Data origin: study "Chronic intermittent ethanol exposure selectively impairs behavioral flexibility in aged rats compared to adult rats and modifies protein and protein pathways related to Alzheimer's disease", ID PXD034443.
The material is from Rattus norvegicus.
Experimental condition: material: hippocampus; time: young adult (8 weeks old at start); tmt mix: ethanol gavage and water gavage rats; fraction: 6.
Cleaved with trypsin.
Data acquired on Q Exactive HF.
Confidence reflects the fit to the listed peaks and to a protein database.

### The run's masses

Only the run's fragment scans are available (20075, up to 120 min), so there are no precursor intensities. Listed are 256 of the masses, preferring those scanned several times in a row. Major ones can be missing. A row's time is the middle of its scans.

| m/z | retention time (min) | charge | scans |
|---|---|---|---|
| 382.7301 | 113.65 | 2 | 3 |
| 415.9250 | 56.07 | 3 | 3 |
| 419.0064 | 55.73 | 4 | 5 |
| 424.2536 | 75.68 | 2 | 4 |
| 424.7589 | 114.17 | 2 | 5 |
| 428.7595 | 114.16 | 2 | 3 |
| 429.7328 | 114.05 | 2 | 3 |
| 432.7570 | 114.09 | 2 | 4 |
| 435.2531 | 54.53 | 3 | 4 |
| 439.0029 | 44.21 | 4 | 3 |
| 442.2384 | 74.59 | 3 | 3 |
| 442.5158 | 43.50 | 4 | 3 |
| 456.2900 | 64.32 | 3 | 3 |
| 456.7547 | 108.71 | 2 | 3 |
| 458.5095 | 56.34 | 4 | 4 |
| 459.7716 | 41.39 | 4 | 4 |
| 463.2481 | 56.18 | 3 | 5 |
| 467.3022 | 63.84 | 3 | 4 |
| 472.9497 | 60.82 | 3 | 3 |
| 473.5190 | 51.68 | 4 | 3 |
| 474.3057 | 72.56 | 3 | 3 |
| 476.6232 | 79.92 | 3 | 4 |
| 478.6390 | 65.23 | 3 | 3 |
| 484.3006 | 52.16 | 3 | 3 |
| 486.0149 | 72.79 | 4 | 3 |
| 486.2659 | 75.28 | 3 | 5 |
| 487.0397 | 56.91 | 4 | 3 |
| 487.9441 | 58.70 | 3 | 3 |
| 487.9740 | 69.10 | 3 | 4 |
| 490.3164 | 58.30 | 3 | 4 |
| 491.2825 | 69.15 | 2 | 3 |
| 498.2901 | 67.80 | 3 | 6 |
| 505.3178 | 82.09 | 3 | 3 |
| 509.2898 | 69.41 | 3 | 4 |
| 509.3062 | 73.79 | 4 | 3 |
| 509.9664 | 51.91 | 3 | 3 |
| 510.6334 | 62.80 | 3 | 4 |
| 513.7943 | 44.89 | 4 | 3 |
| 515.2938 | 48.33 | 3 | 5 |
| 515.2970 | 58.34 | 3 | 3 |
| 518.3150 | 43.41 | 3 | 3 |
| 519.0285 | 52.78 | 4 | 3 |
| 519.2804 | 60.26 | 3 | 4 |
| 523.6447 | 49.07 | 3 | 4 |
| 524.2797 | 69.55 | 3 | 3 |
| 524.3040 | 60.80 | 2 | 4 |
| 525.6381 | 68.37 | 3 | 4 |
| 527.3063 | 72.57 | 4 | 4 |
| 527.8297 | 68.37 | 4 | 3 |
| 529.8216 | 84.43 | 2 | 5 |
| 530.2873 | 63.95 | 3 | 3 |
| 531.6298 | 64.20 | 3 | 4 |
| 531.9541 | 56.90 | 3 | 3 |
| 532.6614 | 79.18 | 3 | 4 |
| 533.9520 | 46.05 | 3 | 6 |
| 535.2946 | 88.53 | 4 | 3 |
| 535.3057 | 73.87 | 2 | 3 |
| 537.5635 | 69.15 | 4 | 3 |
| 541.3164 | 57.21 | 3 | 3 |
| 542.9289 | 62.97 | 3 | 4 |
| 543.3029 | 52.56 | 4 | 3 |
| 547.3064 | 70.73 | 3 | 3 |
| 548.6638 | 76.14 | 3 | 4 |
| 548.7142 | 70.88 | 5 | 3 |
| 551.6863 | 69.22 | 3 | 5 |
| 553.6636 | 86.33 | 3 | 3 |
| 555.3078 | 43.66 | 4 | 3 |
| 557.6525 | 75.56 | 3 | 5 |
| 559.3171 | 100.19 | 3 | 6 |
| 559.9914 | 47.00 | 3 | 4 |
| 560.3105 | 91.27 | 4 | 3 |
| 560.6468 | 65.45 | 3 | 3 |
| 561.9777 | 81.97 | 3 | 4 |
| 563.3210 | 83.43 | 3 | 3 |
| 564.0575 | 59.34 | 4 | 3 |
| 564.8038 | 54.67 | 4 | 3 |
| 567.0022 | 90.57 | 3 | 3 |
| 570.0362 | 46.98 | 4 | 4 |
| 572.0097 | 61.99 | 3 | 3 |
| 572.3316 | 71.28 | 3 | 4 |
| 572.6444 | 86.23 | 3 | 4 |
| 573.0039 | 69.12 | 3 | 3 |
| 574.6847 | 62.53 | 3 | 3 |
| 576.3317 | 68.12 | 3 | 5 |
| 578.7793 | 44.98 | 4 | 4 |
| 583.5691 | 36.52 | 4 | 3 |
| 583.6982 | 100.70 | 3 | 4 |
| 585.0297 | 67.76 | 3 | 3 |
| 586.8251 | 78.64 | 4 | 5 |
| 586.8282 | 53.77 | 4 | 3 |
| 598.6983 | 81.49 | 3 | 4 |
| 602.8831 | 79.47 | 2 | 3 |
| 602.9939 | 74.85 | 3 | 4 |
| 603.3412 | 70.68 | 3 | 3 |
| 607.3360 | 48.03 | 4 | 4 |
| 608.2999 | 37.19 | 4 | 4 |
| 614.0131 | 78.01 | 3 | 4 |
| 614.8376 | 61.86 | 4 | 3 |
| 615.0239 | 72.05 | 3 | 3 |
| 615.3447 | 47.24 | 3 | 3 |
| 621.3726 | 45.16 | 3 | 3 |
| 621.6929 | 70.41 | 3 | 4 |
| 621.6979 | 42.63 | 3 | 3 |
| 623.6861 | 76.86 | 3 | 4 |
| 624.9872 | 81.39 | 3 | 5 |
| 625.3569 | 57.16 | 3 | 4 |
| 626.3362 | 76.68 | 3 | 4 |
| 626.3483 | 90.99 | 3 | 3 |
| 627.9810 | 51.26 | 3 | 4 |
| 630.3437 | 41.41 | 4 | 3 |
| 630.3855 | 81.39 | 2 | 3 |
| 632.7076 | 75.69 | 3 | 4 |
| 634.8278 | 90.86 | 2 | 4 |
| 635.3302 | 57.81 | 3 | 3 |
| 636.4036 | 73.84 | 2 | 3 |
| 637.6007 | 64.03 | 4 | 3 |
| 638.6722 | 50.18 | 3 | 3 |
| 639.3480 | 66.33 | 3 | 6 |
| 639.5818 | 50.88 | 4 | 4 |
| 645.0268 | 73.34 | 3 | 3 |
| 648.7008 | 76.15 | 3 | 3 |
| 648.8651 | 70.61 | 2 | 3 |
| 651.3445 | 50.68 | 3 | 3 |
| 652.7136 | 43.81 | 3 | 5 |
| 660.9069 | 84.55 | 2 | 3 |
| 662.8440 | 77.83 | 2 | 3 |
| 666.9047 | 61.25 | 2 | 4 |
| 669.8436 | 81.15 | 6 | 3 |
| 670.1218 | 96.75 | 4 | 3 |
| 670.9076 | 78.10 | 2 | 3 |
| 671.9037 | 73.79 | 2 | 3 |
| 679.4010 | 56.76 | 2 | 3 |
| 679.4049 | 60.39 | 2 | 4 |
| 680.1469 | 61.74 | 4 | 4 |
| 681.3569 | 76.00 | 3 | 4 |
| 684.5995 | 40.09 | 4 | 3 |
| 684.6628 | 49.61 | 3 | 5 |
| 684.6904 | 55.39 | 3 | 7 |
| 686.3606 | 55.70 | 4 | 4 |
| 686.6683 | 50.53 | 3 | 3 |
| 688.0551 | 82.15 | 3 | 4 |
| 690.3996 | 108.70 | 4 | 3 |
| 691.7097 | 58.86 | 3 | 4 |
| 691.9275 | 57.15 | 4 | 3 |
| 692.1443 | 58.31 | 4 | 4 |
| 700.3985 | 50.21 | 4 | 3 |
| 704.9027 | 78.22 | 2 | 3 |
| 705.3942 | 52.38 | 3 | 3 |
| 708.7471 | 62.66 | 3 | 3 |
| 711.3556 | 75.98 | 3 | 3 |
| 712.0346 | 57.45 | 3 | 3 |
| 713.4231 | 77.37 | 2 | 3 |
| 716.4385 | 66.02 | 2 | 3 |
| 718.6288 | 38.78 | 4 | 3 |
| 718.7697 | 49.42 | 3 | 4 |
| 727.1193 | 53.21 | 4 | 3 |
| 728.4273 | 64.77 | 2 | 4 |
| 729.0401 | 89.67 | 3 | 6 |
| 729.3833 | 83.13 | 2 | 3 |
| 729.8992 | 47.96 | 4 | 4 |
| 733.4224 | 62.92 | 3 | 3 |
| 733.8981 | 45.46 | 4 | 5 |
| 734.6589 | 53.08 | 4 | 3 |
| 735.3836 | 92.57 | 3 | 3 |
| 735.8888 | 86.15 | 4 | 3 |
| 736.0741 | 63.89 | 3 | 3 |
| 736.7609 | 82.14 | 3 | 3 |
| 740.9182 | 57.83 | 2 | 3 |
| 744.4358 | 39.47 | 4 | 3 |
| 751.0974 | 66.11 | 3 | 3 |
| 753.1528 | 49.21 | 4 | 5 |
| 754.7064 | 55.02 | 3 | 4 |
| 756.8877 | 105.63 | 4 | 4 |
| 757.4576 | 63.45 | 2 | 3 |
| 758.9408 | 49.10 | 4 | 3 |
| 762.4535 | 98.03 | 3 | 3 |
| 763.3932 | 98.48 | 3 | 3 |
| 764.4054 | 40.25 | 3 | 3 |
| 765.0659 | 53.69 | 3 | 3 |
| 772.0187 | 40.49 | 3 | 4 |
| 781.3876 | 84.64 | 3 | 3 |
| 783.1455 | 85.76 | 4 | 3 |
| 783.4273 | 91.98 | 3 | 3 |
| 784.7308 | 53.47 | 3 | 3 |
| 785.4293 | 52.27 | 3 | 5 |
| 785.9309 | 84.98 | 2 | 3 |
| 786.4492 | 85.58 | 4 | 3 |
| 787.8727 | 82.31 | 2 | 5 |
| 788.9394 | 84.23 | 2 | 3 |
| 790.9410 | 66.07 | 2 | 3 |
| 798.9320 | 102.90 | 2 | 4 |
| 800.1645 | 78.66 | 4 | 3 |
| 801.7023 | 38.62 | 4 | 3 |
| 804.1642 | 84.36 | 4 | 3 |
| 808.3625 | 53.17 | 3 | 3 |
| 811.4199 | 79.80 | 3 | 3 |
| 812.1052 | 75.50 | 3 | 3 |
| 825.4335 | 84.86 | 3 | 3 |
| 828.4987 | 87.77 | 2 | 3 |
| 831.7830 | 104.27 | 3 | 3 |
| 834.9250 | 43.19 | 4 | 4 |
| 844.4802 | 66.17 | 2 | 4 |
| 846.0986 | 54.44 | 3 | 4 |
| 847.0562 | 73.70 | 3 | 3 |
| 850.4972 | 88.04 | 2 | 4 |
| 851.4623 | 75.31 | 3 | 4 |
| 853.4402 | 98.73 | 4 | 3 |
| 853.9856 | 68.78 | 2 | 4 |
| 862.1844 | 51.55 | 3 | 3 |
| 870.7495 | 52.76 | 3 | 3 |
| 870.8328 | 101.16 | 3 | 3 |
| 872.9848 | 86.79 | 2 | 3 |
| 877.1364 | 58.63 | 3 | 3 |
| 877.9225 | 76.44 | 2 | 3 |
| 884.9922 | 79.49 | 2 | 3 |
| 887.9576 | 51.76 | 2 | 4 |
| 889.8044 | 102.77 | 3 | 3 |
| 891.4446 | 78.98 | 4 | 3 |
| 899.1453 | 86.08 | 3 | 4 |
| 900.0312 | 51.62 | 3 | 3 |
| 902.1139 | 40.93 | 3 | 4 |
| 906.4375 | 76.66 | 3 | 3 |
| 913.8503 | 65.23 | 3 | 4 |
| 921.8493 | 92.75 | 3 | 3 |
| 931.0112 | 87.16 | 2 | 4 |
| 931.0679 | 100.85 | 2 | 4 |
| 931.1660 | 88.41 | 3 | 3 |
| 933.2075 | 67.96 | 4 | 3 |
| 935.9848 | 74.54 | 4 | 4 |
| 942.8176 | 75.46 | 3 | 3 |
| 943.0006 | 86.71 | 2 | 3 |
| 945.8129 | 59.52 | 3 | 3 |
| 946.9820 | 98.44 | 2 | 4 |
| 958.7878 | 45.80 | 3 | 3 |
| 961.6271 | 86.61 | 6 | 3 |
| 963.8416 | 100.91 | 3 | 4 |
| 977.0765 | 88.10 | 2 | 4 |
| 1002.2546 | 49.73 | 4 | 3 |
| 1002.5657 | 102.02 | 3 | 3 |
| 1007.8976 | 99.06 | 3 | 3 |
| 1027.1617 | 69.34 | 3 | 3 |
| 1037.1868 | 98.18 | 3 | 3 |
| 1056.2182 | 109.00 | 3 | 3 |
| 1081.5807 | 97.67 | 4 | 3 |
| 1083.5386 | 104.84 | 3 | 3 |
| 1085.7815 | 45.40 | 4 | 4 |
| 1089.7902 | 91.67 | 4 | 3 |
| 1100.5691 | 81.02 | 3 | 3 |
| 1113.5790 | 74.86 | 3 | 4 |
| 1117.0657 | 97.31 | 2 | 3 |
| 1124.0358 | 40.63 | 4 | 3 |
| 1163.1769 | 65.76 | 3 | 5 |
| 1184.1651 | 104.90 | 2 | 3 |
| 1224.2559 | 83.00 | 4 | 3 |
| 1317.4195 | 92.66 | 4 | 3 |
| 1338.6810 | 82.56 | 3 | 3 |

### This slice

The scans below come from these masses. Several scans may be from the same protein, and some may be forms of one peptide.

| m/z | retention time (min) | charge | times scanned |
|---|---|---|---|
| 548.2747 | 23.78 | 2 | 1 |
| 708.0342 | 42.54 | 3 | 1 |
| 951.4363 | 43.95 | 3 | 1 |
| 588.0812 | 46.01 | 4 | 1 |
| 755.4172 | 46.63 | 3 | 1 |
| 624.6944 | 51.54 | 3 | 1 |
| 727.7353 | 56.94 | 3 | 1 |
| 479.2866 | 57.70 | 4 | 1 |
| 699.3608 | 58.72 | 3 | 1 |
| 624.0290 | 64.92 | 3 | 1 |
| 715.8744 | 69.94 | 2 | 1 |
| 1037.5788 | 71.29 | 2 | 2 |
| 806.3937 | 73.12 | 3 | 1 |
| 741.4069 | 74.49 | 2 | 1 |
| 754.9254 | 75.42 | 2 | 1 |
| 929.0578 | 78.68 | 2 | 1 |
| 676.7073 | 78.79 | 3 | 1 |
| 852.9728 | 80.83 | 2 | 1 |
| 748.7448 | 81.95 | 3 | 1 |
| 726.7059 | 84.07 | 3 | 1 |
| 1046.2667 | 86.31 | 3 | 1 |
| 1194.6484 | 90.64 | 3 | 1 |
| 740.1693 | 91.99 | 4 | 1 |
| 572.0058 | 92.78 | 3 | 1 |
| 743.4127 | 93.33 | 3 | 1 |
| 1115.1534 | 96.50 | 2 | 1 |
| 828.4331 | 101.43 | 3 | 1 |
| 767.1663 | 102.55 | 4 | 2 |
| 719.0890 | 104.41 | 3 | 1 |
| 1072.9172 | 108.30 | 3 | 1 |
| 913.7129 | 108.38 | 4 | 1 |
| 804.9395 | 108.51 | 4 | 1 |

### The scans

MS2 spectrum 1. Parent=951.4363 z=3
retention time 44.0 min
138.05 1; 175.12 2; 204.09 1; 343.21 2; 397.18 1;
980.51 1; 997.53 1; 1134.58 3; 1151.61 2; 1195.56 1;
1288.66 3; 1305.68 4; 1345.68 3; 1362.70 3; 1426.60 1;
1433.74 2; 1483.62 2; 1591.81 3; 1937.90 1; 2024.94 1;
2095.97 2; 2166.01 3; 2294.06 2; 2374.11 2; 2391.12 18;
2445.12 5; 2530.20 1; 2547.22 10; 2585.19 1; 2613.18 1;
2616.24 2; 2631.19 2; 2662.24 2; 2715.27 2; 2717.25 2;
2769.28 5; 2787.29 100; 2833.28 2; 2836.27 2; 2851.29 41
Best match: [Acetyl]-M[Oxidation]DRPGAAASGC[Carbamidomethyl]ESAAGPGPGPGASWRPAR (fairly confident, 90%)
From: phosphatidylinositol-3,5-bisphosphate 3-phosphatase (Mtmr1, A0A8I5Y1D5)
Peak identities:
175.12	y1
343.21	y3
997.53	y9
1151.61	y11
1305.68	y13
1362.70	y14
1433.74	y15
1591.81	y17
1937.90	y20
2024.94	y21
2095.97	y22
980.51	y9-NH3
1134.58	y11-NH3
1288.66	y13-NH3
1345.68	y14-NH3
2374.11	y26-H2O
2530.20	y27-H2O
397.18	b3-CH4SO
1426.60	b15-CH4SO
1483.62	b16-CH4SO

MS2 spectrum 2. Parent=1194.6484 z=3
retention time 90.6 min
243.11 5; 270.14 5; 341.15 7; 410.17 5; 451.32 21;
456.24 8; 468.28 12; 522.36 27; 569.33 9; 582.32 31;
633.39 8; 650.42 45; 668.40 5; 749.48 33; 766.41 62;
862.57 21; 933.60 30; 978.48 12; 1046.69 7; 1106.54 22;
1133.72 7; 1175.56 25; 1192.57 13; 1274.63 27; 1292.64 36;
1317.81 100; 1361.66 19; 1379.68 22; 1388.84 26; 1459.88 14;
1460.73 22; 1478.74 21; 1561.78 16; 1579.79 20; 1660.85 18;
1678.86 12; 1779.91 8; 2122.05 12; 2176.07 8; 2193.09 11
Best match: [TMTpro]-YNPSPDQSVSVTVTTNQAAPSSIALVQAK[TMTpro] (confident, 99%)
From: receptor protein-tyrosine kinase (Epha4, D3ZZK3)
Peak identities:
451.32	y1
522.36	y2
650.42	y3
749.48	y4
862.57	y5
933.60	y6
1046.69	y7
1133.72	y8
1317.81	y10
1388.84	y11
1459.88	y12
468.28	b1
582.32	b2
766.41	b4
978.48	b6
1106.54	b7
1292.64	b9
1379.68	b10
1478.74	b11
1579.79	b12
1678.86	b13
1779.91	b14
633.39	y3-NH3
1175.56	b8-H2O
1274.63	b9-H2O
1361.66	b10-H2O
1460.73	b11-H2O
1561.78	b12-H2O
1660.85	b13-H2O
2176.07	b18-H2O
243.11	NQ internal
341.15	PDQ internal
456.24	PSSIA internal
569.33	PSSIAL internal

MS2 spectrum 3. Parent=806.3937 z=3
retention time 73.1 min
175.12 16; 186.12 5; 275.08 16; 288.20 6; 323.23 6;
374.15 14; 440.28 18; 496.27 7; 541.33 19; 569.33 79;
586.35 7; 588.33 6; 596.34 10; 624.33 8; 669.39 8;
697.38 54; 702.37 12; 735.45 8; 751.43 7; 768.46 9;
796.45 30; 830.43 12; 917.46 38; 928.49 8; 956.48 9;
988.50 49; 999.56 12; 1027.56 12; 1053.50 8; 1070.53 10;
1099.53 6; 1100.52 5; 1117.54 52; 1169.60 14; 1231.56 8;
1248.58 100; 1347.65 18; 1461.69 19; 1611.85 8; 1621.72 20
Best match: [TMTpro]-TYQVC[Carbamidomethyl]NVMEASQNNWLR (confident, 99%)
From: receptor protein-tyrosine kinase (Epha4, D3ZZK3)
Peak identities:
175.12	y1
288.20	y2
588.33	y4
702.37	y5
830.43	y6
917.46	y7
988.50	y8
1117.54	y9
1248.58	y10
1347.65	y11
1461.69	y12
1621.72	y13
569.33	b2
697.38	b3
796.45	b4
956.48	b5
1070.53	b6
1169.60	b7
1099.53	y9-H2O
1100.52	y9-NH3
1231.56	y10-NH3
1053.50	b6-NH3
541.33	a2
669.39	a3
768.46	a4
928.49	a5
275.08	C[Carbamidomethyl]N internal
374.15	VC[Carbamidomethyl]N internal

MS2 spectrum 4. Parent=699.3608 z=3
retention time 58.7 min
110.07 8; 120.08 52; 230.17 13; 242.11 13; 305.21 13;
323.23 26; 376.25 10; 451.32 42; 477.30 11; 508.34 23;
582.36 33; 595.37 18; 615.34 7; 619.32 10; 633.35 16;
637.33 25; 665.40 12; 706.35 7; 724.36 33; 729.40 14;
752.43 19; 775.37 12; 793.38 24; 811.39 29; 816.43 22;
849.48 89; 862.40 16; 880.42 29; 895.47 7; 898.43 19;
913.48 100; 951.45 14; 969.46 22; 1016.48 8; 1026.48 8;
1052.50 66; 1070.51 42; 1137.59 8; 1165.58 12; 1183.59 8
Best match: [TMTpro]-ATC[Carbamidomethyl]SSSATLPSM[Oxidation]MK[TMTpro] (fairly confident, 95%)
From: Amino acid transporter (Slc1a4, A6JQ21)
Peak identities:
451.32	y1
582.36	y2
729.40	y3
816.43	y4
913.48	y5
376.25	b1
477.30	b2
637.33	b3
724.36	b4
811.39	b5
898.43	b6
969.46	b7
1070.51	b8
1183.59	b9
665.40	y3-CH4SO
752.43	y4-CH4SO
849.48	y5-CH4SO
895.47	y5-H2O
619.32	b3-H2O
706.35	b4-H2O
793.38	b5-H2O
880.42	b6-H2O
951.45	b7-H2O
1052.50	b8-H2O
1165.58	b9-H2O
305.21	whole tag

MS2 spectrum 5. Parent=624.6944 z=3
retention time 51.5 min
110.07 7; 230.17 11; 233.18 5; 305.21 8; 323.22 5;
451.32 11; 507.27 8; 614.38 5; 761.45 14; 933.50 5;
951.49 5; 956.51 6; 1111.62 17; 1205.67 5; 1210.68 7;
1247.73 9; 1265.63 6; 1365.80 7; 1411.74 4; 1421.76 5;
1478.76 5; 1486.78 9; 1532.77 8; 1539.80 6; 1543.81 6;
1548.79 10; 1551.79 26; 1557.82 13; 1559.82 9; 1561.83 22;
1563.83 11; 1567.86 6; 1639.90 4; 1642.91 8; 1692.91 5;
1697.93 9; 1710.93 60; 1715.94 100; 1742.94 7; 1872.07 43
Best match: [TMTpro]-SDK[TMTpro]GDFYK[TMTpro] (fairly confident, 90%)
From: Exocyst complex component 1 (Exoc1, A0A8I5ZLJ5)
Peak identities:
451.32	y1
614.38	y2
761.45	y3
933.50	y5
1365.80	y6
507.27	b2
1111.62	b5
1421.76	b7
1872.07	p
305.21	whole tag

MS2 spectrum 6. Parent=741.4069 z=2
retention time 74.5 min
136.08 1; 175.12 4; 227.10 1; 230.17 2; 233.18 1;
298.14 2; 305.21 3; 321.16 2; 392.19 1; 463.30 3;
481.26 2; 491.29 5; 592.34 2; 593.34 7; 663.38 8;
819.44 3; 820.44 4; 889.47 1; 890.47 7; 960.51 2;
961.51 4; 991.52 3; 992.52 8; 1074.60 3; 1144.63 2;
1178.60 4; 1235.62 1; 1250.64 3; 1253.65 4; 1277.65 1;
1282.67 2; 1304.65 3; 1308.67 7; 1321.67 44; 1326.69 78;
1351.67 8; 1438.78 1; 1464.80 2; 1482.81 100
Best match: [TMTpro]-WTAPEAIAYR (confident, 99%)
From: receptor protein-tyrosine kinase (Epha4, D3ZZK3) (or a close relative)
Peak identities:
175.12	y1
593.34	y5
819.44	y7
890.47	y8
991.52	y9
491.29	b1
592.34	b2
663.38	b3
889.47	b5
960.51	b6
1144.63	b8
321.16	y2-NH3
392.19	y3-NH3
463.30	a1
136.08	imm. Y
305.21	whole tag

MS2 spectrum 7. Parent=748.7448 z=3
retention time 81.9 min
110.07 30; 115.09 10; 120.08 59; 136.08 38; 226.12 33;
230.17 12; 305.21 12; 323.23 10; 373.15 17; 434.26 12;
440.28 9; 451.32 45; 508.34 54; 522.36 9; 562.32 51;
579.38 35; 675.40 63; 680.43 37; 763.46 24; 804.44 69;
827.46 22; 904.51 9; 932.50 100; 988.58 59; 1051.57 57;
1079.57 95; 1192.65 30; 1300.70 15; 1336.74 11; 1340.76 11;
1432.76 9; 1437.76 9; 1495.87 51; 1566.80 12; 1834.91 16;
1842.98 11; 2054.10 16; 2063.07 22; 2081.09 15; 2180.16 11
Best match: [TMTpro]-EQIEQFIPQM[Oxidation]TAGK[TMTpro] (confident, 99%)
From: Long-chain specific acyl-CoA dehydrogenase, mitochondrial (Acadl, P15650)
Peak identities:
451.32	y1
508.34	y2
579.38	y3
680.43	y4
827.46	y5
434.26	b1
562.32	b2
675.40	b3
804.44	b4
932.50	b5
1079.57	b6
1192.65	b7
763.46	y5-CH4SO
988.58	y7-CH4SO
904.51	a5
1051.57	a6
226.12	PQ internal
373.15	PQM[Oxidation] internal
120.08	imm. F
305.21	whole tag

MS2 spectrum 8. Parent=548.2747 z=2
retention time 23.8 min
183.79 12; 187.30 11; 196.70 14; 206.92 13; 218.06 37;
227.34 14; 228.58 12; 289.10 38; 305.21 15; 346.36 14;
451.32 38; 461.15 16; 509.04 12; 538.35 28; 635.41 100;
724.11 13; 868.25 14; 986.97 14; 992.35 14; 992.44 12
Best match: C[Carbamidomethyl]GAGDPSK[TMTpro] (confident, 98%)
From: receptor protein-tyrosine kinase (Epha4, D3ZZK3)
Peak identities:
451.32	y1
538.35	y2
635.41	y3
218.06	b2
289.10	b3
461.15	b5
305.21	whole tag

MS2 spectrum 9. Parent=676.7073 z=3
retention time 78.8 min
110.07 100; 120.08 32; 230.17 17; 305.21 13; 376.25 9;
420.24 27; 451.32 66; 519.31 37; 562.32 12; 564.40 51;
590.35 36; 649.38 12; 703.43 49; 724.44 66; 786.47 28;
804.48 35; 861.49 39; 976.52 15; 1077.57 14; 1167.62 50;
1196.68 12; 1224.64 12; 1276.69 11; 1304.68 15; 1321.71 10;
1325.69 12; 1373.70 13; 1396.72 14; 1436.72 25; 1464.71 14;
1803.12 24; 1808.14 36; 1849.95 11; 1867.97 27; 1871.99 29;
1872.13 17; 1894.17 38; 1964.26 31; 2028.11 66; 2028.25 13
Best match: [TMTpro]-DVIATFTDHC[Carbamidomethyl]IK[TMTpro] (confident, 99%)
From: Zinc finger ZZ-type and EF-hand domain containing 1 (Zzef1, D3ZG78)
Peak identities:
451.32	y1
564.40	y2
724.44	y3
861.49	y4
976.52	y5
1077.57	y6
1224.64	y7
1325.69	y8
1396.72	y9
420.24	b1
519.31	b2
703.43	b4
804.48	b5
1167.62	b8
1304.68	b9
1464.71	b10
786.47	b5-H2O
1276.69	a9
1436.72	a10
2028.11	p
110.07	imm. H
120.08	imm. F
305.21	whole tag

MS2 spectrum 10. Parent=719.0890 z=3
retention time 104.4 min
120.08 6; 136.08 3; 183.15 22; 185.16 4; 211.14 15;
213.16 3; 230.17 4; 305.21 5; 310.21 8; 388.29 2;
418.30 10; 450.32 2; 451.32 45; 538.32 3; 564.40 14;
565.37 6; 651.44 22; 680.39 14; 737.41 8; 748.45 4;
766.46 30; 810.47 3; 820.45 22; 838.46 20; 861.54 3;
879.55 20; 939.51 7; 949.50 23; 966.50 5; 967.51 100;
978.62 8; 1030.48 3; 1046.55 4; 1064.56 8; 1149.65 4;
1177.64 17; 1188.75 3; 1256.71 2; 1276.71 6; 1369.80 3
Best match: [TMTpro]-LFDGTEPIVLDSLK[TMTpro] (confident, 99%)
From: BTB/POZ domain-containing protein KCTD1 (Kctd1, Q8R4G8)
Peak identities:
451.32	y1
564.40	y2
651.44	y3
766.46	y4
879.55	y5
978.62	y6
1188.75	y8
418.30	b1
565.37	b2
680.39	b3
737.41	b4
838.46	b5
967.51	b6
1064.56	b7
1177.64	b8
1276.71	b9
748.45	y4-H2O
861.54	y5-H2O
820.45	b5-H2O
949.50	b6-H2O
1046.55	b7-H2O
810.47	a5
939.51	a6
1149.65	a8
183.15	PI-CO internal
185.16	IV-CO internal
211.14	PI internal
213.16	IV internal
310.21	PIV internal
538.32	PIVLD internal
120.08	imm. F
305.21	whole tag

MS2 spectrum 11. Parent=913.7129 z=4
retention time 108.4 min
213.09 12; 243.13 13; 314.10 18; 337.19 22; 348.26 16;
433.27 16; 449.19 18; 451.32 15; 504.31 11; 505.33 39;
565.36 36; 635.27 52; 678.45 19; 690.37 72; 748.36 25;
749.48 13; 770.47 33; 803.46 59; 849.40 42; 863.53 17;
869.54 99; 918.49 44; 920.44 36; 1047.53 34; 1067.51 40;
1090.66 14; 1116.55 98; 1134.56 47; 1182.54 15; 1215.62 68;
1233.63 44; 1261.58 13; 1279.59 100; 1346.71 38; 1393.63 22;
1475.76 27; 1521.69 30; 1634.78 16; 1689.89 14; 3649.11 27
Best match: [TMTpro]-QAGELDESVLELTSQILGANPDFATLWNC[Carbamidomethyl]R (confident, 99%)
From: Geranylgeranyl transferase type-2 subunit alpha (Rabggta, Q08602)
Peak identities:
449.19	y3
635.27	y4
748.36	y5
849.40	y6
920.44	y7
1067.51	y8
1182.54	y9
1279.59	y10
1393.63	y11
1521.69	y13
1634.78	y14
433.27	b1
504.31	b2
690.37	b4
803.46	b5
918.49	b6
1047.53	b7
1134.56	b8
1233.63	b9
1346.71	b10
1475.76	b11
1689.89	b13
1261.58	y10-H2O
1116.55	b8-H2O
1215.62	b9-H2O
213.09	PD internal
243.13	EL internal
Looks chimeric with: [TMTpro]-TVPPAVPGVTFLSGGQSEEEASINLNAINK[TMTpro], 4+, precursor 912.75. Ions: y1 451.32, b2 505.33, y2 565.36, y3 678.45, y4 749.48, b5 770.47, y5 863.53, b6 869.54, y7 1090.66

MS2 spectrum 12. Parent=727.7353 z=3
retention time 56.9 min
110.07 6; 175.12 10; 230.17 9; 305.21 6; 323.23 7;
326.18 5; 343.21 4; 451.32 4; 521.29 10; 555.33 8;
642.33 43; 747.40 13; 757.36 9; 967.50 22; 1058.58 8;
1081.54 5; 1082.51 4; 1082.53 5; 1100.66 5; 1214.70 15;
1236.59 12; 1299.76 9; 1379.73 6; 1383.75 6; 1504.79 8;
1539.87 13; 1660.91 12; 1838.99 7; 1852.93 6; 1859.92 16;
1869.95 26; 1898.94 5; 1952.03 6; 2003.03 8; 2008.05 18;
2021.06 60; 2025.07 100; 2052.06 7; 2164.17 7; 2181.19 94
Best match: [TMTpro]-TDFK[TMTpro]NPIDQGNPAR (confident, 99%)
From: Protein cornichon homolog 2 (Cnih2, Q5BJU5)
Peak identities:
175.12	y1
343.21	y3
642.33	y6
757.36	y7
967.50	y9
1081.54	y10
1660.91	y12
521.29	b2
1100.66	b4
1214.70	b5
1539.87	b8
1838.99	b11
326.18	y3-NH3
2181.19	p
305.21	whole tag

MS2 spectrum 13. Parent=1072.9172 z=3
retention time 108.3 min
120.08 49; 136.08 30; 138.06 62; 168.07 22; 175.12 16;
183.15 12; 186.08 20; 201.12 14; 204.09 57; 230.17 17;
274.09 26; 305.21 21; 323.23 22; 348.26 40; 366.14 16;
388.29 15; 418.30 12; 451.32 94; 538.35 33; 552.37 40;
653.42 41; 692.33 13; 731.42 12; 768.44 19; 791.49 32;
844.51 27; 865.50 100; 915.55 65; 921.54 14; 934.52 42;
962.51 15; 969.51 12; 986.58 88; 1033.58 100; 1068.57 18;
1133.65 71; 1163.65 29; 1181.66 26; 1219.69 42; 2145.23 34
Best match: [TMTpro]-IFEQVLSELEPLC[Carbamidomethyl]LAEQDFISK[TMTpro] (tentative, 60%)
From: Exocyst complex component 1 (Exoc1, A0A8I5ZLJ5), if the peptide is right
Peak identities:
451.32	y1
538.35	y2
418.30	b1
921.54	b5
120.08	imm. F
305.21	whole tag

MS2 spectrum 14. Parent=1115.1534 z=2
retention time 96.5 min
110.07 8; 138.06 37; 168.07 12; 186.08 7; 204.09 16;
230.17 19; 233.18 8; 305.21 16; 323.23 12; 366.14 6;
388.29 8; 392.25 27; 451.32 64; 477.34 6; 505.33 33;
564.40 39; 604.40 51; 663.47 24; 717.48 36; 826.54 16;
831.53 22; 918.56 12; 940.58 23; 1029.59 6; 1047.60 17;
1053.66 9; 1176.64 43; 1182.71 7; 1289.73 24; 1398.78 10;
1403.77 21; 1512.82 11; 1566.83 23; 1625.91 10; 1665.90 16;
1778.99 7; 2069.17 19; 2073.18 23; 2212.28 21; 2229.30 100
Best match: [TMTpro]-SIVLNSEEINYVIK[TMTpro] (confident, 99%)
From: Dihydroxyacetone phosphate acyltransferase (Gnpat, Q9ES71)
Peak identities:
451.32	y1
564.40	y2
663.47	y3
826.54	y4
940.58	y5
1053.66	y6
1182.71	y7
1398.78	y9
1512.82	y10
1625.91	y11
392.25	b1
505.33	b2
604.40	b3
717.48	b4
831.53	b5
918.56	b6
1047.60	b7
1176.64	b8
1289.73	b9
1403.77	b10
1566.83	b11
1665.90	b12
1778.99	b13
1029.59	b7-H2O
477.34	a2
2229.30	p
305.21	whole tag

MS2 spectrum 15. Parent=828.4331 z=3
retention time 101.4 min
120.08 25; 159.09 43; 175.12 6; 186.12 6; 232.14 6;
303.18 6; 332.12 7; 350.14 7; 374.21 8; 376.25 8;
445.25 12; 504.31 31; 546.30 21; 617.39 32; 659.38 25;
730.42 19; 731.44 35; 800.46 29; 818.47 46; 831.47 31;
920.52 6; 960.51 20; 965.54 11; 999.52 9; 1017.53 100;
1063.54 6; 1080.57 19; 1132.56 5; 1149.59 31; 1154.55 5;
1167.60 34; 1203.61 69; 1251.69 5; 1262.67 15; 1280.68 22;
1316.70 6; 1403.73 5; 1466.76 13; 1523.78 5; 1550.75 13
Best match: [TMTpro]-AQINSFDSLWGETALTAAAGR (confident, 99%)
From: Protein TANC2 (Tanc2, F1LTE0)
Peak identities:
175.12	y1
232.14	y2
303.18	y3
374.21	y4
445.25	y5
546.30	y6
659.38	y7
730.42	y8
831.47	y9
960.51	y10
1017.53	y11
1203.61	y12
1316.70	y13
1403.73	y14
376.25	b1
504.31	b2
617.39	b3
731.44	b4
818.47	b5
965.54	b6
1080.57	b7
1167.60	b8
1280.68	b9
1466.76	b10
1523.78	b11
999.52	y11-H2O
800.46	b5-H2O
1063.54	b7-NH3
1149.59	b8-H2O
1262.67	b9-H2O
332.12	SFD-H2O internal
350.14	SFD internal
120.08	imm. F
159.09	imm. W

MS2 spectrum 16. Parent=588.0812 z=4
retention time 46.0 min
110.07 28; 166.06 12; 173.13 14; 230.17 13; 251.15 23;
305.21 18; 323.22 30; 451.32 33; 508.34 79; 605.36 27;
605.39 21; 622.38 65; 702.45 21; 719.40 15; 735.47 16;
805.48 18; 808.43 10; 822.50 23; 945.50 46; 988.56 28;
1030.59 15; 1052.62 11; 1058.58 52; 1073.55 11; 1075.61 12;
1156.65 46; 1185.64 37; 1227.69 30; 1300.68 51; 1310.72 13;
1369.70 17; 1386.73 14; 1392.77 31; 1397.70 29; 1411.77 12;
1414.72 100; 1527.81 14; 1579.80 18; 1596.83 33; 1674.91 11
Best match: [TMTpro]-IHSSSEIQNNISLNGK[TMTpro] (confident, 99%)
From: Protein TANC2 (Tanc2, F1LTE0)
Peak identities:
451.32	y1
508.34	y2
622.38	y3
735.47	y4
822.50	y5
945.50	b6
1058.58	b7
1300.68	b9
1414.72	b10
1527.81	b11
605.36	y3-NH3
805.48	y5-NH3
1397.70	b10-NH3
1596.83	b12-H2O
1030.59	a7
1386.73	a10
110.07	imm. H
305.21	whole tag

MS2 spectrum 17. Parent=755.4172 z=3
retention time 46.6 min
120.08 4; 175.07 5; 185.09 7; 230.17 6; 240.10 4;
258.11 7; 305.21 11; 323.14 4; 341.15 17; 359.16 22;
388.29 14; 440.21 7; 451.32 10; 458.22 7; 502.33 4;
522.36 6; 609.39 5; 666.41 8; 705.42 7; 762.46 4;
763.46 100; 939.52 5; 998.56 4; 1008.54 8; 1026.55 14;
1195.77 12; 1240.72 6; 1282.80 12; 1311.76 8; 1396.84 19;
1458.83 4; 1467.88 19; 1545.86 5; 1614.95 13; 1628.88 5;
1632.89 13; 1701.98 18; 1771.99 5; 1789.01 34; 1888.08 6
Best match: SSTTVSSFANSK[TMTpro]PGSAK[TMTpro] (confident, 99%)
From: Cullin-4B (Cul4b, A6JMK5)
Peak identities:
451.32	y1
522.36	y2
609.39	y3
666.41	y4
763.46	y5
1195.77	y6
1282.80	y7
1396.84	y8
1467.88	y9
1614.95	y10
1701.98	y11
1789.01	y12
1888.08	y13
175.07	b2
1771.99	y12-NH3
258.11	b3-H2O
359.16	b4-H2O
458.22	b5-H2O
705.42	ANSK[TMTpro] internal
120.08	imm. F
305.21	whole tag

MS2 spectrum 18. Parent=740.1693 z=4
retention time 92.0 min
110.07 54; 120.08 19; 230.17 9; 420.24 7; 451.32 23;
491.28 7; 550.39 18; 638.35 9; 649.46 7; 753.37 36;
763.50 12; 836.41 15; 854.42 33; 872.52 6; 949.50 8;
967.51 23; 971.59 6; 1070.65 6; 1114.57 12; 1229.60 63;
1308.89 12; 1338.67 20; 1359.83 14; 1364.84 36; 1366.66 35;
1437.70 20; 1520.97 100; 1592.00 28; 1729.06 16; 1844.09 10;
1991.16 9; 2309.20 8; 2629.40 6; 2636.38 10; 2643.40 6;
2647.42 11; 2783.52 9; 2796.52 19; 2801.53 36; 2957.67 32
Best match: [TMTpro]-DAFDTLFDHAPDK[TMTpro]LNVVK[TMTpro] (confident, 99%)
From: Alpha-parvin (Parva, Q9HB97)
Peak identities:
451.32	y1
550.39	y2
649.46	y3
763.50	y4
1308.89	y6
1520.97	y8
1592.00	y9
1729.06	y10
1844.09	y11
1991.16	y12
420.24	b1
491.28	b2
638.35	b3
753.37	b4
854.42	b5
967.51	b6
1114.57	b7
1229.60	b8
1366.66	b9
1437.70	b10
2309.20	b15
836.41	b5-H2O
949.50	b6-H2O
1338.67	a9
2957.67	p
872.52	PDK[TMTpro]LN internal
971.59	PDK[TMTpro]LNV internal
110.07	imm. H
120.08	imm. F

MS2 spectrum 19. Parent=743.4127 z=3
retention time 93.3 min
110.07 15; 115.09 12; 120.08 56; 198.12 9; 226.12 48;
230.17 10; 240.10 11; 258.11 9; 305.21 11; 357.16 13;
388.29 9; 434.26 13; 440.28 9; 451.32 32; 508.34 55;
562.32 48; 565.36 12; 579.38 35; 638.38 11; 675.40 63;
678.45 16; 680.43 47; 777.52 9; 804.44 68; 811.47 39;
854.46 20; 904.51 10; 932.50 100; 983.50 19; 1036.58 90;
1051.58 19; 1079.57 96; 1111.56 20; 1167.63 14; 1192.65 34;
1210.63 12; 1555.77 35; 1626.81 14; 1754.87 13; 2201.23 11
Compared with scan 7, the neutral mass is about 16.00 Da lighter. Recurring here: scan 7's b4, b5, b6, b7, y1, y2, y3 and y4. Shifted by that mass: that scan's y5 to 811.47.
Best match: [TMTpro]-EQIEQFIPQMTAGK[TMTpro] (confident, 99%)
From: Long-chain specific acyl-CoA dehydrogenase, mitochondrial (Acadl, P15650)
Peak identities:
451.32	y1
508.34	y2
579.38	y3
680.43	y4
811.47	y5
1036.58	y7
434.26	b1
562.32	b2
675.40	b3
804.44	b4
932.50	b5
1079.57	b6
1192.65	b7
904.51	a5
1051.58	a6
198.12	PQ-CO internal
226.12	PQ internal
240.10	EQ-H2O internal
258.11	EQ internal
357.16	PQM internal
120.08	imm. F
305.21	whole tag

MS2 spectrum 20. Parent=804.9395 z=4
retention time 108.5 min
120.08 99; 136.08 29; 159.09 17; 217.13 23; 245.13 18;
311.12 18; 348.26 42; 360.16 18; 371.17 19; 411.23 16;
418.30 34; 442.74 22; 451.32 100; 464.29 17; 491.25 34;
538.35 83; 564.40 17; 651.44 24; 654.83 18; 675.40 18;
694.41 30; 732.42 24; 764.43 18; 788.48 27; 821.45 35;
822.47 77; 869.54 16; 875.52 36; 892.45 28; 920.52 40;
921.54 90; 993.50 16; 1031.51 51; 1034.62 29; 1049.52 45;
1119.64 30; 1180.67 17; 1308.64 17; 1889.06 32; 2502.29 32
Best match: [TMTpro]-IFEQVLSELEPLC[Carbamidomethyl]LAEQDFISK[TMTpro] (fairly confident, 90%)
From: Exocyst complex component 1 (Exoc1, A0A8I5ZLJ5)
Peak identities:
451.32	y1
538.35	y2
651.44	y3
418.30	b1
694.41	b3
822.47	b4
921.54	b5
1034.62	b6
371.17	PLC[Carbamidomethyl] internal
120.08	imm. F

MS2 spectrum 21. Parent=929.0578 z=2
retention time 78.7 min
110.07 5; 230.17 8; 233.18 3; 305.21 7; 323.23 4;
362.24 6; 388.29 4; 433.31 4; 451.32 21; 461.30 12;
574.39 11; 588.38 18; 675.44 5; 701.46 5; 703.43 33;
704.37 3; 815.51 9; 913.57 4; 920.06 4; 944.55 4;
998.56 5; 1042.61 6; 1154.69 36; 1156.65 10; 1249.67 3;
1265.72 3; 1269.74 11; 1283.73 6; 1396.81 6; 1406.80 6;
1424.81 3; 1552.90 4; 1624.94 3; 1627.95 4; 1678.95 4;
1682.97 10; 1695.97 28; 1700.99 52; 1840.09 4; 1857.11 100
Best match: [TMTpro]-GVLEPLENLHK[TMTpro] (confident, 99%)
From: Protein TANC2 (Tanc2, F1LTE0)
Peak identities:
451.32	y1
588.38	y2
701.46	y3
815.51	y4
944.55	y5
1154.69	y7
1283.73	y8
1396.81	y9
362.24	b1
461.30	b2
574.39	b3
703.43	b4
913.57	b6
1042.61	b7
1156.65	b8
1269.74	b9
1406.80	b10
1265.72	y8-H2O
433.31	a2
675.44	a4
920.06	p-H2O^2+
1857.11	p
704.37	PLENLH internal
110.07	imm. H
305.21	whole tag

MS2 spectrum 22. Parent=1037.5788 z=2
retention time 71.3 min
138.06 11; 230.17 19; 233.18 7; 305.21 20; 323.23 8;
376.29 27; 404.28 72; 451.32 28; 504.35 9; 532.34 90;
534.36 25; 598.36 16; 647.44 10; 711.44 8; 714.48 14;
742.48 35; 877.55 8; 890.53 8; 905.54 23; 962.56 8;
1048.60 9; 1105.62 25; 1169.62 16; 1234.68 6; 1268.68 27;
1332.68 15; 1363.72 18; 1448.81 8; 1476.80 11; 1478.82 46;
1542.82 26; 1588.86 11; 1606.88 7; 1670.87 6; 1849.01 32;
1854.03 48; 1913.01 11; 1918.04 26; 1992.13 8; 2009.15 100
Best match: [TMTpro]-VQPIYGGTNEIM[Oxidation]K[TMTpro] (confident, 99%)
From: Long-chain specific acyl-CoA dehydrogenase, mitochondrial (Acadl, P15650)
Peak identities:
451.32	y1
598.36	y2
711.44	y3
1169.62	y8
1332.68	y9
1542.82	y11
1670.87	y12
404.28	b1
532.34	b2
742.48	b4
905.54	b5
962.56	b6
1234.68	b9
1363.72	b10
1476.80	b11
534.36	y2-CH4SO
647.44	y3-CH4SO
890.53	y5-CH4SO
1048.60	y7-CH4SO
1105.62	y8-CH4SO
1268.68	y9-CH4SO
1478.82	y11-CH4SO
1606.88	y12-CH4SO
376.29	a1
504.35	a2
714.48	a4
877.55	a5
1448.81	a11
305.21	whole tag

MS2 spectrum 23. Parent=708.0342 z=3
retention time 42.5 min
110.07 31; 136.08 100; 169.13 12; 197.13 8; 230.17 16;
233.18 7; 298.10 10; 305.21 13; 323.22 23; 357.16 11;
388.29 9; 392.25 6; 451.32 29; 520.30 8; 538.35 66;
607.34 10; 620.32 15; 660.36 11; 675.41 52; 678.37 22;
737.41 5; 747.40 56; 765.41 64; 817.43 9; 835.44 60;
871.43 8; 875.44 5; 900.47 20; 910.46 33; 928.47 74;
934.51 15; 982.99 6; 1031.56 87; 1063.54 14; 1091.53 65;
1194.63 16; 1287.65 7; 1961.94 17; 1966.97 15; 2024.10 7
Best match: [TMTpro]-SQSASYYPVC[Carbamidomethyl]HSK[TMTpro] (confident, 99%)
From: Protein TANC2 (Tanc2, F1LTE0)
Peak identities:
451.32	y1
538.35	y2
675.41	y3
835.44	y4
934.51	y5
1031.56	y6
1194.63	y7
392.25	b1
520.30	b2
607.34	b3
678.37	b4
765.41	b5
928.47	b6
1091.53	b7
1287.65	b9
817.43	y4-H2O
660.36	b4-H2O
747.40	b5-H2O
910.46	b6-H2O
737.41	a5
900.47	a6
1063.54	a7
169.13	PV-CO internal
197.13	PV internal
298.10	C[Carbamidomethyl]H internal
357.16	PVC[Carbamidomethyl] internal
110.07	imm. H
136.08	imm. Y
305.21	whole tag

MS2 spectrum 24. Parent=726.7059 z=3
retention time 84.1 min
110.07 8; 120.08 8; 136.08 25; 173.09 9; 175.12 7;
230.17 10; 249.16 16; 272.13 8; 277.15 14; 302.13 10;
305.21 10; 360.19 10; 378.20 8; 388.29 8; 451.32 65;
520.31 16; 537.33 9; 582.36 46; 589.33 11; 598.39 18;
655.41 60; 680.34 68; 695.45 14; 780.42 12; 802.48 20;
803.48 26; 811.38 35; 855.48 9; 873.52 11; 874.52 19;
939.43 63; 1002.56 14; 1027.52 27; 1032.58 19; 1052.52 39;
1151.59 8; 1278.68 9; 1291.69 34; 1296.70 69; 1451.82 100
Best match: [TMTpro]-SQC[Carbamidomethyl]MQLVGDC[Carbamidomethyl]LMK[TMTpro] (confident, 99%)
From: Zinc finger ZZ-type and EF-hand domain containing 1 (Zzef1, D3ZG78)
Peak identities:
451.32	y1
582.36	y2
695.45	y3
855.48	y4
1027.52	y6
520.31	b2
680.34	b3
811.38	b4
939.43	b5
1052.52	b6
1151.59	b7
272.13	VGD internal
305.21	whole tag

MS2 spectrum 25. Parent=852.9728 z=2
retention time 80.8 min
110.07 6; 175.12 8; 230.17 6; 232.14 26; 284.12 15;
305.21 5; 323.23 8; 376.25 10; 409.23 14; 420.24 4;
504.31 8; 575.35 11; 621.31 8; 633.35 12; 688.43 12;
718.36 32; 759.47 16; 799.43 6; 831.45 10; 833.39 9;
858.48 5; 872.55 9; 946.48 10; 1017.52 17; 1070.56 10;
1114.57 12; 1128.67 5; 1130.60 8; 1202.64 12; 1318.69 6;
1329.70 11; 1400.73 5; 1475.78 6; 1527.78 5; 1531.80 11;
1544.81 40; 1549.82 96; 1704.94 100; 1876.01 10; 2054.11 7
Best match: [TMTpro]-AQAIAIGQAMVDGR (confident, 99%)
From: 1-phosphatidylinositol 3-phosphate 5-kinase (Pikfyve, A0A8I5YBG1)
Peak identities:
175.12	y1
232.14	y2
833.39	y8
946.48	y9
1017.52	y10
1130.60	y11
1329.70	y13
376.25	b1
504.31	b2
575.35	b3
688.43	b4
759.47	b5
872.55	b6
1128.67	b9
1704.94	p
305.21	whole tag

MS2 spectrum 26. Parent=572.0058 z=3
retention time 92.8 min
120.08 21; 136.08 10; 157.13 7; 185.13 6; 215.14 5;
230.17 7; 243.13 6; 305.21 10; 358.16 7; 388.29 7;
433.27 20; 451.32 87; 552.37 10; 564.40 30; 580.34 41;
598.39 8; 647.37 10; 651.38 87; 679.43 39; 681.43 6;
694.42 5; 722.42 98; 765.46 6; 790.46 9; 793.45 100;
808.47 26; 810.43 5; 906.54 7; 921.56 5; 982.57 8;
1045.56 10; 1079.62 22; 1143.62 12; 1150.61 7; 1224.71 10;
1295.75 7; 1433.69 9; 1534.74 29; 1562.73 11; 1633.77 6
Best match: [TMTpro]-QFAAALEDLK[TMTpro] (confident, 99%)
From: Protein TANC2 (Tanc2, F1LTE0)
Peak identities:
451.32	y1
564.40	y2
679.43	y3
808.47	y4
921.56	y5
433.27	b1
580.34	b2
651.38	b3
722.42	b4
793.45	b5
906.54	b6
1150.61	b8
790.46	y4-H2O
694.42	a4
765.46	a5
157.13	AL-CO internal
185.13	AL internal
215.14	LE-CO internal
243.13	LE internal
358.16	LED internal
120.08	imm. F
305.21	whole tag

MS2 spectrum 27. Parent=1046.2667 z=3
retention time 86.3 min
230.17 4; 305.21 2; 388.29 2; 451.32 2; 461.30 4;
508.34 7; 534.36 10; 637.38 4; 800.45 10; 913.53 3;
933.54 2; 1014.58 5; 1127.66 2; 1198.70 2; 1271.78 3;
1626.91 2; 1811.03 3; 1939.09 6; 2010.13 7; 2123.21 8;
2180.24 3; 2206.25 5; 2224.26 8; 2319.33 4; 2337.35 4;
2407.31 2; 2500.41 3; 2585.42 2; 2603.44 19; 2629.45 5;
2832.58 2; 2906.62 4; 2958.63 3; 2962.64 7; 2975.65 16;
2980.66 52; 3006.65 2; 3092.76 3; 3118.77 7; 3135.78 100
Best match: no reliable match

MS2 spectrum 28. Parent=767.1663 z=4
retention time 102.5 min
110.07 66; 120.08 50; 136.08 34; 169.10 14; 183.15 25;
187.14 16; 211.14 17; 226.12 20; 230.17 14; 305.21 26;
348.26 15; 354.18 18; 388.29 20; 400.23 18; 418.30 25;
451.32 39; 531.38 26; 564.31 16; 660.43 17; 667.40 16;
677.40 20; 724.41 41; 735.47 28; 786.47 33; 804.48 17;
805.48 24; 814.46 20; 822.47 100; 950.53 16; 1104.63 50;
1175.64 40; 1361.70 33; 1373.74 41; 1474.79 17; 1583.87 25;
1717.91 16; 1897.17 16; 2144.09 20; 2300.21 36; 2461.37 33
Best match: [TMTpro]-LLFGHSTEGDILELIDGHFDTK[TMTpro] (fairly confident, 90%)
From: Enolase-phosphatase E1 (Enoph1, Q5PPH0)
Peak identities:
451.32	y1
667.40	y3
814.46	y4
418.30	b1
531.38	b2
735.47	b4
1361.70	b10
1474.79	b11
110.07	imm. H
120.08	imm. F
305.21	whole tag
Looks chimeric with: [TMTpro]-LLEGSLGEPAPLPLPTPQQPPAGVPQR, 4+, precursor 766.68. Ions: y3 400.23, b3 660.43, y7 724.41, b5 804.48

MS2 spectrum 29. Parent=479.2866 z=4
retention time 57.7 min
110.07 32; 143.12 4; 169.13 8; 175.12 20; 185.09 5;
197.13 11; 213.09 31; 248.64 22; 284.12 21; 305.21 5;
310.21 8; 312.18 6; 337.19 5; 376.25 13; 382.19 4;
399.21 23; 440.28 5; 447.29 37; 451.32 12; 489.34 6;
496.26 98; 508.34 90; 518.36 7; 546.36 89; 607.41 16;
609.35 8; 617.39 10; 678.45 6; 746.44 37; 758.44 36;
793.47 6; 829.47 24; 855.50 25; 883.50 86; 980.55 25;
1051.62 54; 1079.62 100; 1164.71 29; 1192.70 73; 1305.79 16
Best match: [TMTpro]-AIQEHPVILLPSHR (confident, 99%)
From: Dihydroxyacetone phosphate acyltransferase (Gnpat, Q9ES71)
Peak identities:
175.12	y1
312.18	y2
399.21	y3
496.26	y4
248.64	y4^2+
609.35	y5
376.25	b1
489.34	b2
617.39	b3
746.44	b4
883.50	b5
980.55	b6
1079.62	b7
1192.70	b8
1305.79	b9
382.19	y3-NH3
793.47	b12-NH3^2+
855.50	a5
1051.62	a7
1164.71	a8
169.13	PV-CO internal
185.09	PS internal
197.13	PV internal
310.21	PVI internal
110.07	imm. H
305.21	whole tag
Looks chimeric with: [TMTpro]-AAVPDAVGK[TMTpro], 3+, precursor 479.30. Ions: b2 447.29, y1 451.32, y2 508.34, b3 546.36, y3 607.41, y4 678.45, b5 758.44, b6 829.47

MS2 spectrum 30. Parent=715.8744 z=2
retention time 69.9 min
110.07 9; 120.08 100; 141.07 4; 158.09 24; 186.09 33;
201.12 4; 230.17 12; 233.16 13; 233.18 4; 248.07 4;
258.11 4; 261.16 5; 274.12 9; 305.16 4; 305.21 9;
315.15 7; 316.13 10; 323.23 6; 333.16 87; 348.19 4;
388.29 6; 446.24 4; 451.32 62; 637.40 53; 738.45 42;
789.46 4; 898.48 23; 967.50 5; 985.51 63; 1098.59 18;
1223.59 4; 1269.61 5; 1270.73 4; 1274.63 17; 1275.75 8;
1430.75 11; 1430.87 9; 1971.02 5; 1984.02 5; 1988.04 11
Best match: NAFISC[Carbamidomethyl]TWK[TMTpro] (confident, 99%)
From: Exocyst complex component 1 (Exoc1, A0A8I5ZLJ5)
Peak identities:
451.32	y1
637.40	y2
738.45	y3
898.48	y4
985.51	y5
1098.59	y6
186.09	b2
333.16	b3
446.24	b4
967.50	y5-H2O
315.15	b3-H2O
316.13	b3-NH3
158.09	a2
305.16	a3
1430.75	p
201.12	IS internal
233.16	FI-CO internal
248.07	SC[Carbamidomethyl] internal
261.16	FI internal
348.19	FIS internal
120.08	imm. F
305.21	whole tag

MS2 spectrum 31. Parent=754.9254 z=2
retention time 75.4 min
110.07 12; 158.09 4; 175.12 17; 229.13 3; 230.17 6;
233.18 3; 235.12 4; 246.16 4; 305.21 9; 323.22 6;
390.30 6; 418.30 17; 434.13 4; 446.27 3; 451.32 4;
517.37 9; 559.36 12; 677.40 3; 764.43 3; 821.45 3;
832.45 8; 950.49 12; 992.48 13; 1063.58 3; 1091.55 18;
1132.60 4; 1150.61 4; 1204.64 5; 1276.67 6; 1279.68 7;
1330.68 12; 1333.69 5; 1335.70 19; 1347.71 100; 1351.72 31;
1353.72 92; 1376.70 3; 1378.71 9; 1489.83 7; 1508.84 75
Best match: [TMTpro]-LVC[Carbamidomethyl]SGELSLAR (confident, 99%)
From: CRK SH3-binding GNRP (Rapgef1, F1M8L9)
Peak identities:
175.12	y1
246.16	y2
446.27	y4
559.36	y5
832.45	y8
992.48	y9
1091.55	y10
418.30	b1
517.37	b2
677.40	b3
764.43	b4
821.45	b5
950.49	b6
1063.58	b7
1150.61	b8
158.09	y1-NH3
229.13	y2-NH3
1132.60	b8-H2O
390.30	a1
1508.84	p
434.13	C[Carbamidomethyl]SGE internal
305.21	whole tag

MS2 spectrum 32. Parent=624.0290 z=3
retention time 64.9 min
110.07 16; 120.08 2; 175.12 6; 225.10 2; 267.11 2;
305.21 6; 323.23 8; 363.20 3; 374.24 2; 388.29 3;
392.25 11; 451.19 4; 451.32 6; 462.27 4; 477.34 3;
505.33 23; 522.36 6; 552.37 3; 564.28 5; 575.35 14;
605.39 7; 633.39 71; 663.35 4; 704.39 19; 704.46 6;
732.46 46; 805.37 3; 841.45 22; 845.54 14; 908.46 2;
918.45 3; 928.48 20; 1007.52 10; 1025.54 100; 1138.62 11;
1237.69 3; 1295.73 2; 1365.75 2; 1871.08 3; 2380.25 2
Best match: [TMTpro]-SIQVLPSHELVSTR (confident, 99%)
From: 1-phosphatidylinositol 3-phosphate 5-kinase (Pikfyve, A0A8I5YBG1)
Peak identities:
175.12	y1
363.20	y3
462.27	y4
575.35	y5
704.39	y6
841.45	y7
928.48	y8
1025.54	y9
1138.62	y10
1237.69	y11
1365.75	y12
392.25	b1
505.33	b2
633.39	b3
732.46	b4
845.54	b5
1295.73	b9
1007.52	y9-H2O
477.34	a2
605.39	a3
704.46	a4
225.10	SH internal
267.11	HE internal
451.19	PSHE internal
564.28	PSHEL internal
663.35	PSHELV internal
110.07	imm. H
305.21	whole tag

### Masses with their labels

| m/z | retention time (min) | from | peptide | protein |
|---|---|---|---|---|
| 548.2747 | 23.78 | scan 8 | C[Carbamidomethyl]GAGDPSK[TMTpro] | Epha4 |
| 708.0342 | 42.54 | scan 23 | [TMTpro]-SQSASYYPVC[Carbamidomethyl]HSK[TMTpro] | Tanc2 |
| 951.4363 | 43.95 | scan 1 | [Acetyl]-M[Oxidation]DRPGAAASGC[Carbamidomethyl]ESAAGPGPGPGASWRPAR | Mtmr1 |
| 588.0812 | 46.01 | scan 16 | [TMTpro]-IHSSSEIQNNISLNGK[TMTpro] | Tanc2 |
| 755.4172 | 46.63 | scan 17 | SSTTVSSFANSK[TMTpro]PGSAK[TMTpro] | Cul4b |
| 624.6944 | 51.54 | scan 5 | [TMTpro]-SDK[TMTpro]GDFYK[TMTpro] | Exoc1 |
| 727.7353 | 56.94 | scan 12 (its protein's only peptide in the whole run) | [TMTpro]-TDFK[TMTpro]NPIDQGNPAR | Cnih2 (rests on one peptide) |
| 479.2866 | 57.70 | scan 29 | [TMTpro]-AIQEHPVILLPSHR | Gnpat |
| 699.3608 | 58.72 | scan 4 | [TMTpro]-ATC[Carbamidomethyl]SSSATLPSM[Oxidation]MK[TMTpro] | Slc1a4 |
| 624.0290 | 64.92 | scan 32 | [TMTpro]-SIQVLPSHELVSTR | Pikfyve |
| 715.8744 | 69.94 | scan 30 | NAFISC[Carbamidomethyl]TWK[TMTpro] | Exoc1 |
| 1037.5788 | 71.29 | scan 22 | [TMTpro]-VQPIYGGTNEIM[Oxidation]K[TMTpro] | Acadl |
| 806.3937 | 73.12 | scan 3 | [TMTpro]-TYQVC[Carbamidomethyl]NVMEASQNNWLR | Epha4 |
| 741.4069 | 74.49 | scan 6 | [TMTpro]-WTAPEAIAYR | Epha4 (or a close relative) |
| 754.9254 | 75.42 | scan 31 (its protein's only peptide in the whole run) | [TMTpro]-LVC[Carbamidomethyl]SGELSLAR | Rapgef1 (rests on one peptide) |
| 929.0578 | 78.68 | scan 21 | [TMTpro]-GVLEPLENLHK[TMTpro] | Tanc2 |
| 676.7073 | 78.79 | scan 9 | [TMTpro]-DVIATFTDHC[Carbamidomethyl]IK[TMTpro] | Zzef1 |
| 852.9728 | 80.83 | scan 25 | [TMTpro]-AQAIAIGQAMVDGR | Pikfyve |
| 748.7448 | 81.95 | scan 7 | [TMTpro]-EQIEQFIPQM[Oxidation]TAGK[TMTpro] | Acadl |
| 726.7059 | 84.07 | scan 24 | [TMTpro]-SQC[Carbamidomethyl]MQLVGDC[Carbamidomethyl]LMK[TMTpro] | Zzef1 |
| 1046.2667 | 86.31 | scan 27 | unassigned | - |
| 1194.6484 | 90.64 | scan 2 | [TMTpro]-YNPSPDQSVSVTVTTNQAAPSSIALVQAK[TMTpro] | Epha4 |
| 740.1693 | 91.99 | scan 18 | [TMTpro]-DAFDTLFDHAPDK[TMTpro]LNVVK[TMTpro] | Parva |
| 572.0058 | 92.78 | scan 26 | [TMTpro]-QFAAALEDLK[TMTpro] | Tanc2 |
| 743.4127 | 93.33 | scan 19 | [TMTpro]-EQIEQFIPQMTAGK[TMTpro] | Acadl |
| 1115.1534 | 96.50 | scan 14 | [TMTpro]-SIVLNSEEINYVIK[TMTpro] | Gnpat |
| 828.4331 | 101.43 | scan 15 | [TMTpro]-AQINSFDSLWGETALTAAAGR | Tanc2 |
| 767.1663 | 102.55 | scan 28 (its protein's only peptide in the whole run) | [TMTpro]-LLFGHSTEGDILELIDGHFDTK[TMTpro] | Enoph1 (rests on one peptide) |
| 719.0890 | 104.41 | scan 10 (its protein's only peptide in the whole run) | [TMTpro]-LFDGTEPIVLDSLK[TMTpro] | Kctd1 (rests on one peptide) |
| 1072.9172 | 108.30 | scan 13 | [TMTpro]-IFEQVLSELEPLC[Carbamidomethyl]LAEQDFISK[TMTpro] (uncertain) | Exoc1, if the peptide is right |
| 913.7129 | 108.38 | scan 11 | [TMTpro]-QAGELDESVLELTSQILGANPDFATLWNC[Carbamidomethyl]R | Rabggta |
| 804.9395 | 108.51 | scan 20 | [TMTpro]-IFEQVLSELEPLC[Carbamidomethyl]LAEQDFISK[TMTpro] | Exoc1 |

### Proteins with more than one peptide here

- Scans 2, 3, 6 and 8: 4 peptides of receptor protein-tyrosine kinase (Epha4, D3ZZK3). These scans cover residues 69-85, 369-376, 422-450 and 790-799 of its 986 residues. 1 of the peptides could also come from a close relative.
- Scans 5, 20 and 30: 3 peptides of Exocyst complex component 1 (Exoc1, A0A8I5ZLJ5). These scans cover residues 58-65, 109-117 and 539-560 of its 919 residues. Scan 13 may belong here too.
- Scans 7, 19 and 22: 2 peptides of Long-chain specific acyl-CoA dehydrogenase, mitochondrial (Acadl, P15650). These scans cover residues 152-165 and 407-419 of its 430 residues.
- Scans 9 and 24: 2 peptides of Zinc finger ZZ-type and EF-hand domain containing 1 (Zzef1, D3ZG78). These scans cover residues 1935-1947 and 2224-2235 of its 2965 residues.
- Scans 14 and 29: 2 peptides of Dihydroxyacetone phosphate acyltransferase (Gnpat, Q9ES71). These scans cover residues 72-85 and 149-162 of its 678 residues.
- Scans 15, 16, 21, 23 and 26: 5 peptides of Protein TANC2 (Tanc2, F1LTE0). These scans cover residues 518-528, 618-633, 1024-1044, 1340-1349 and 1722-1734 of its 1992 residues.
- Scans 25 and 32: 2 peptides of 1-phosphatidylinositol 3-phosphate 5-kinase (Pikfyve, A0A8I5YBG1). These scans cover residues 436-449 and 1155-1168 of its 2129 residues.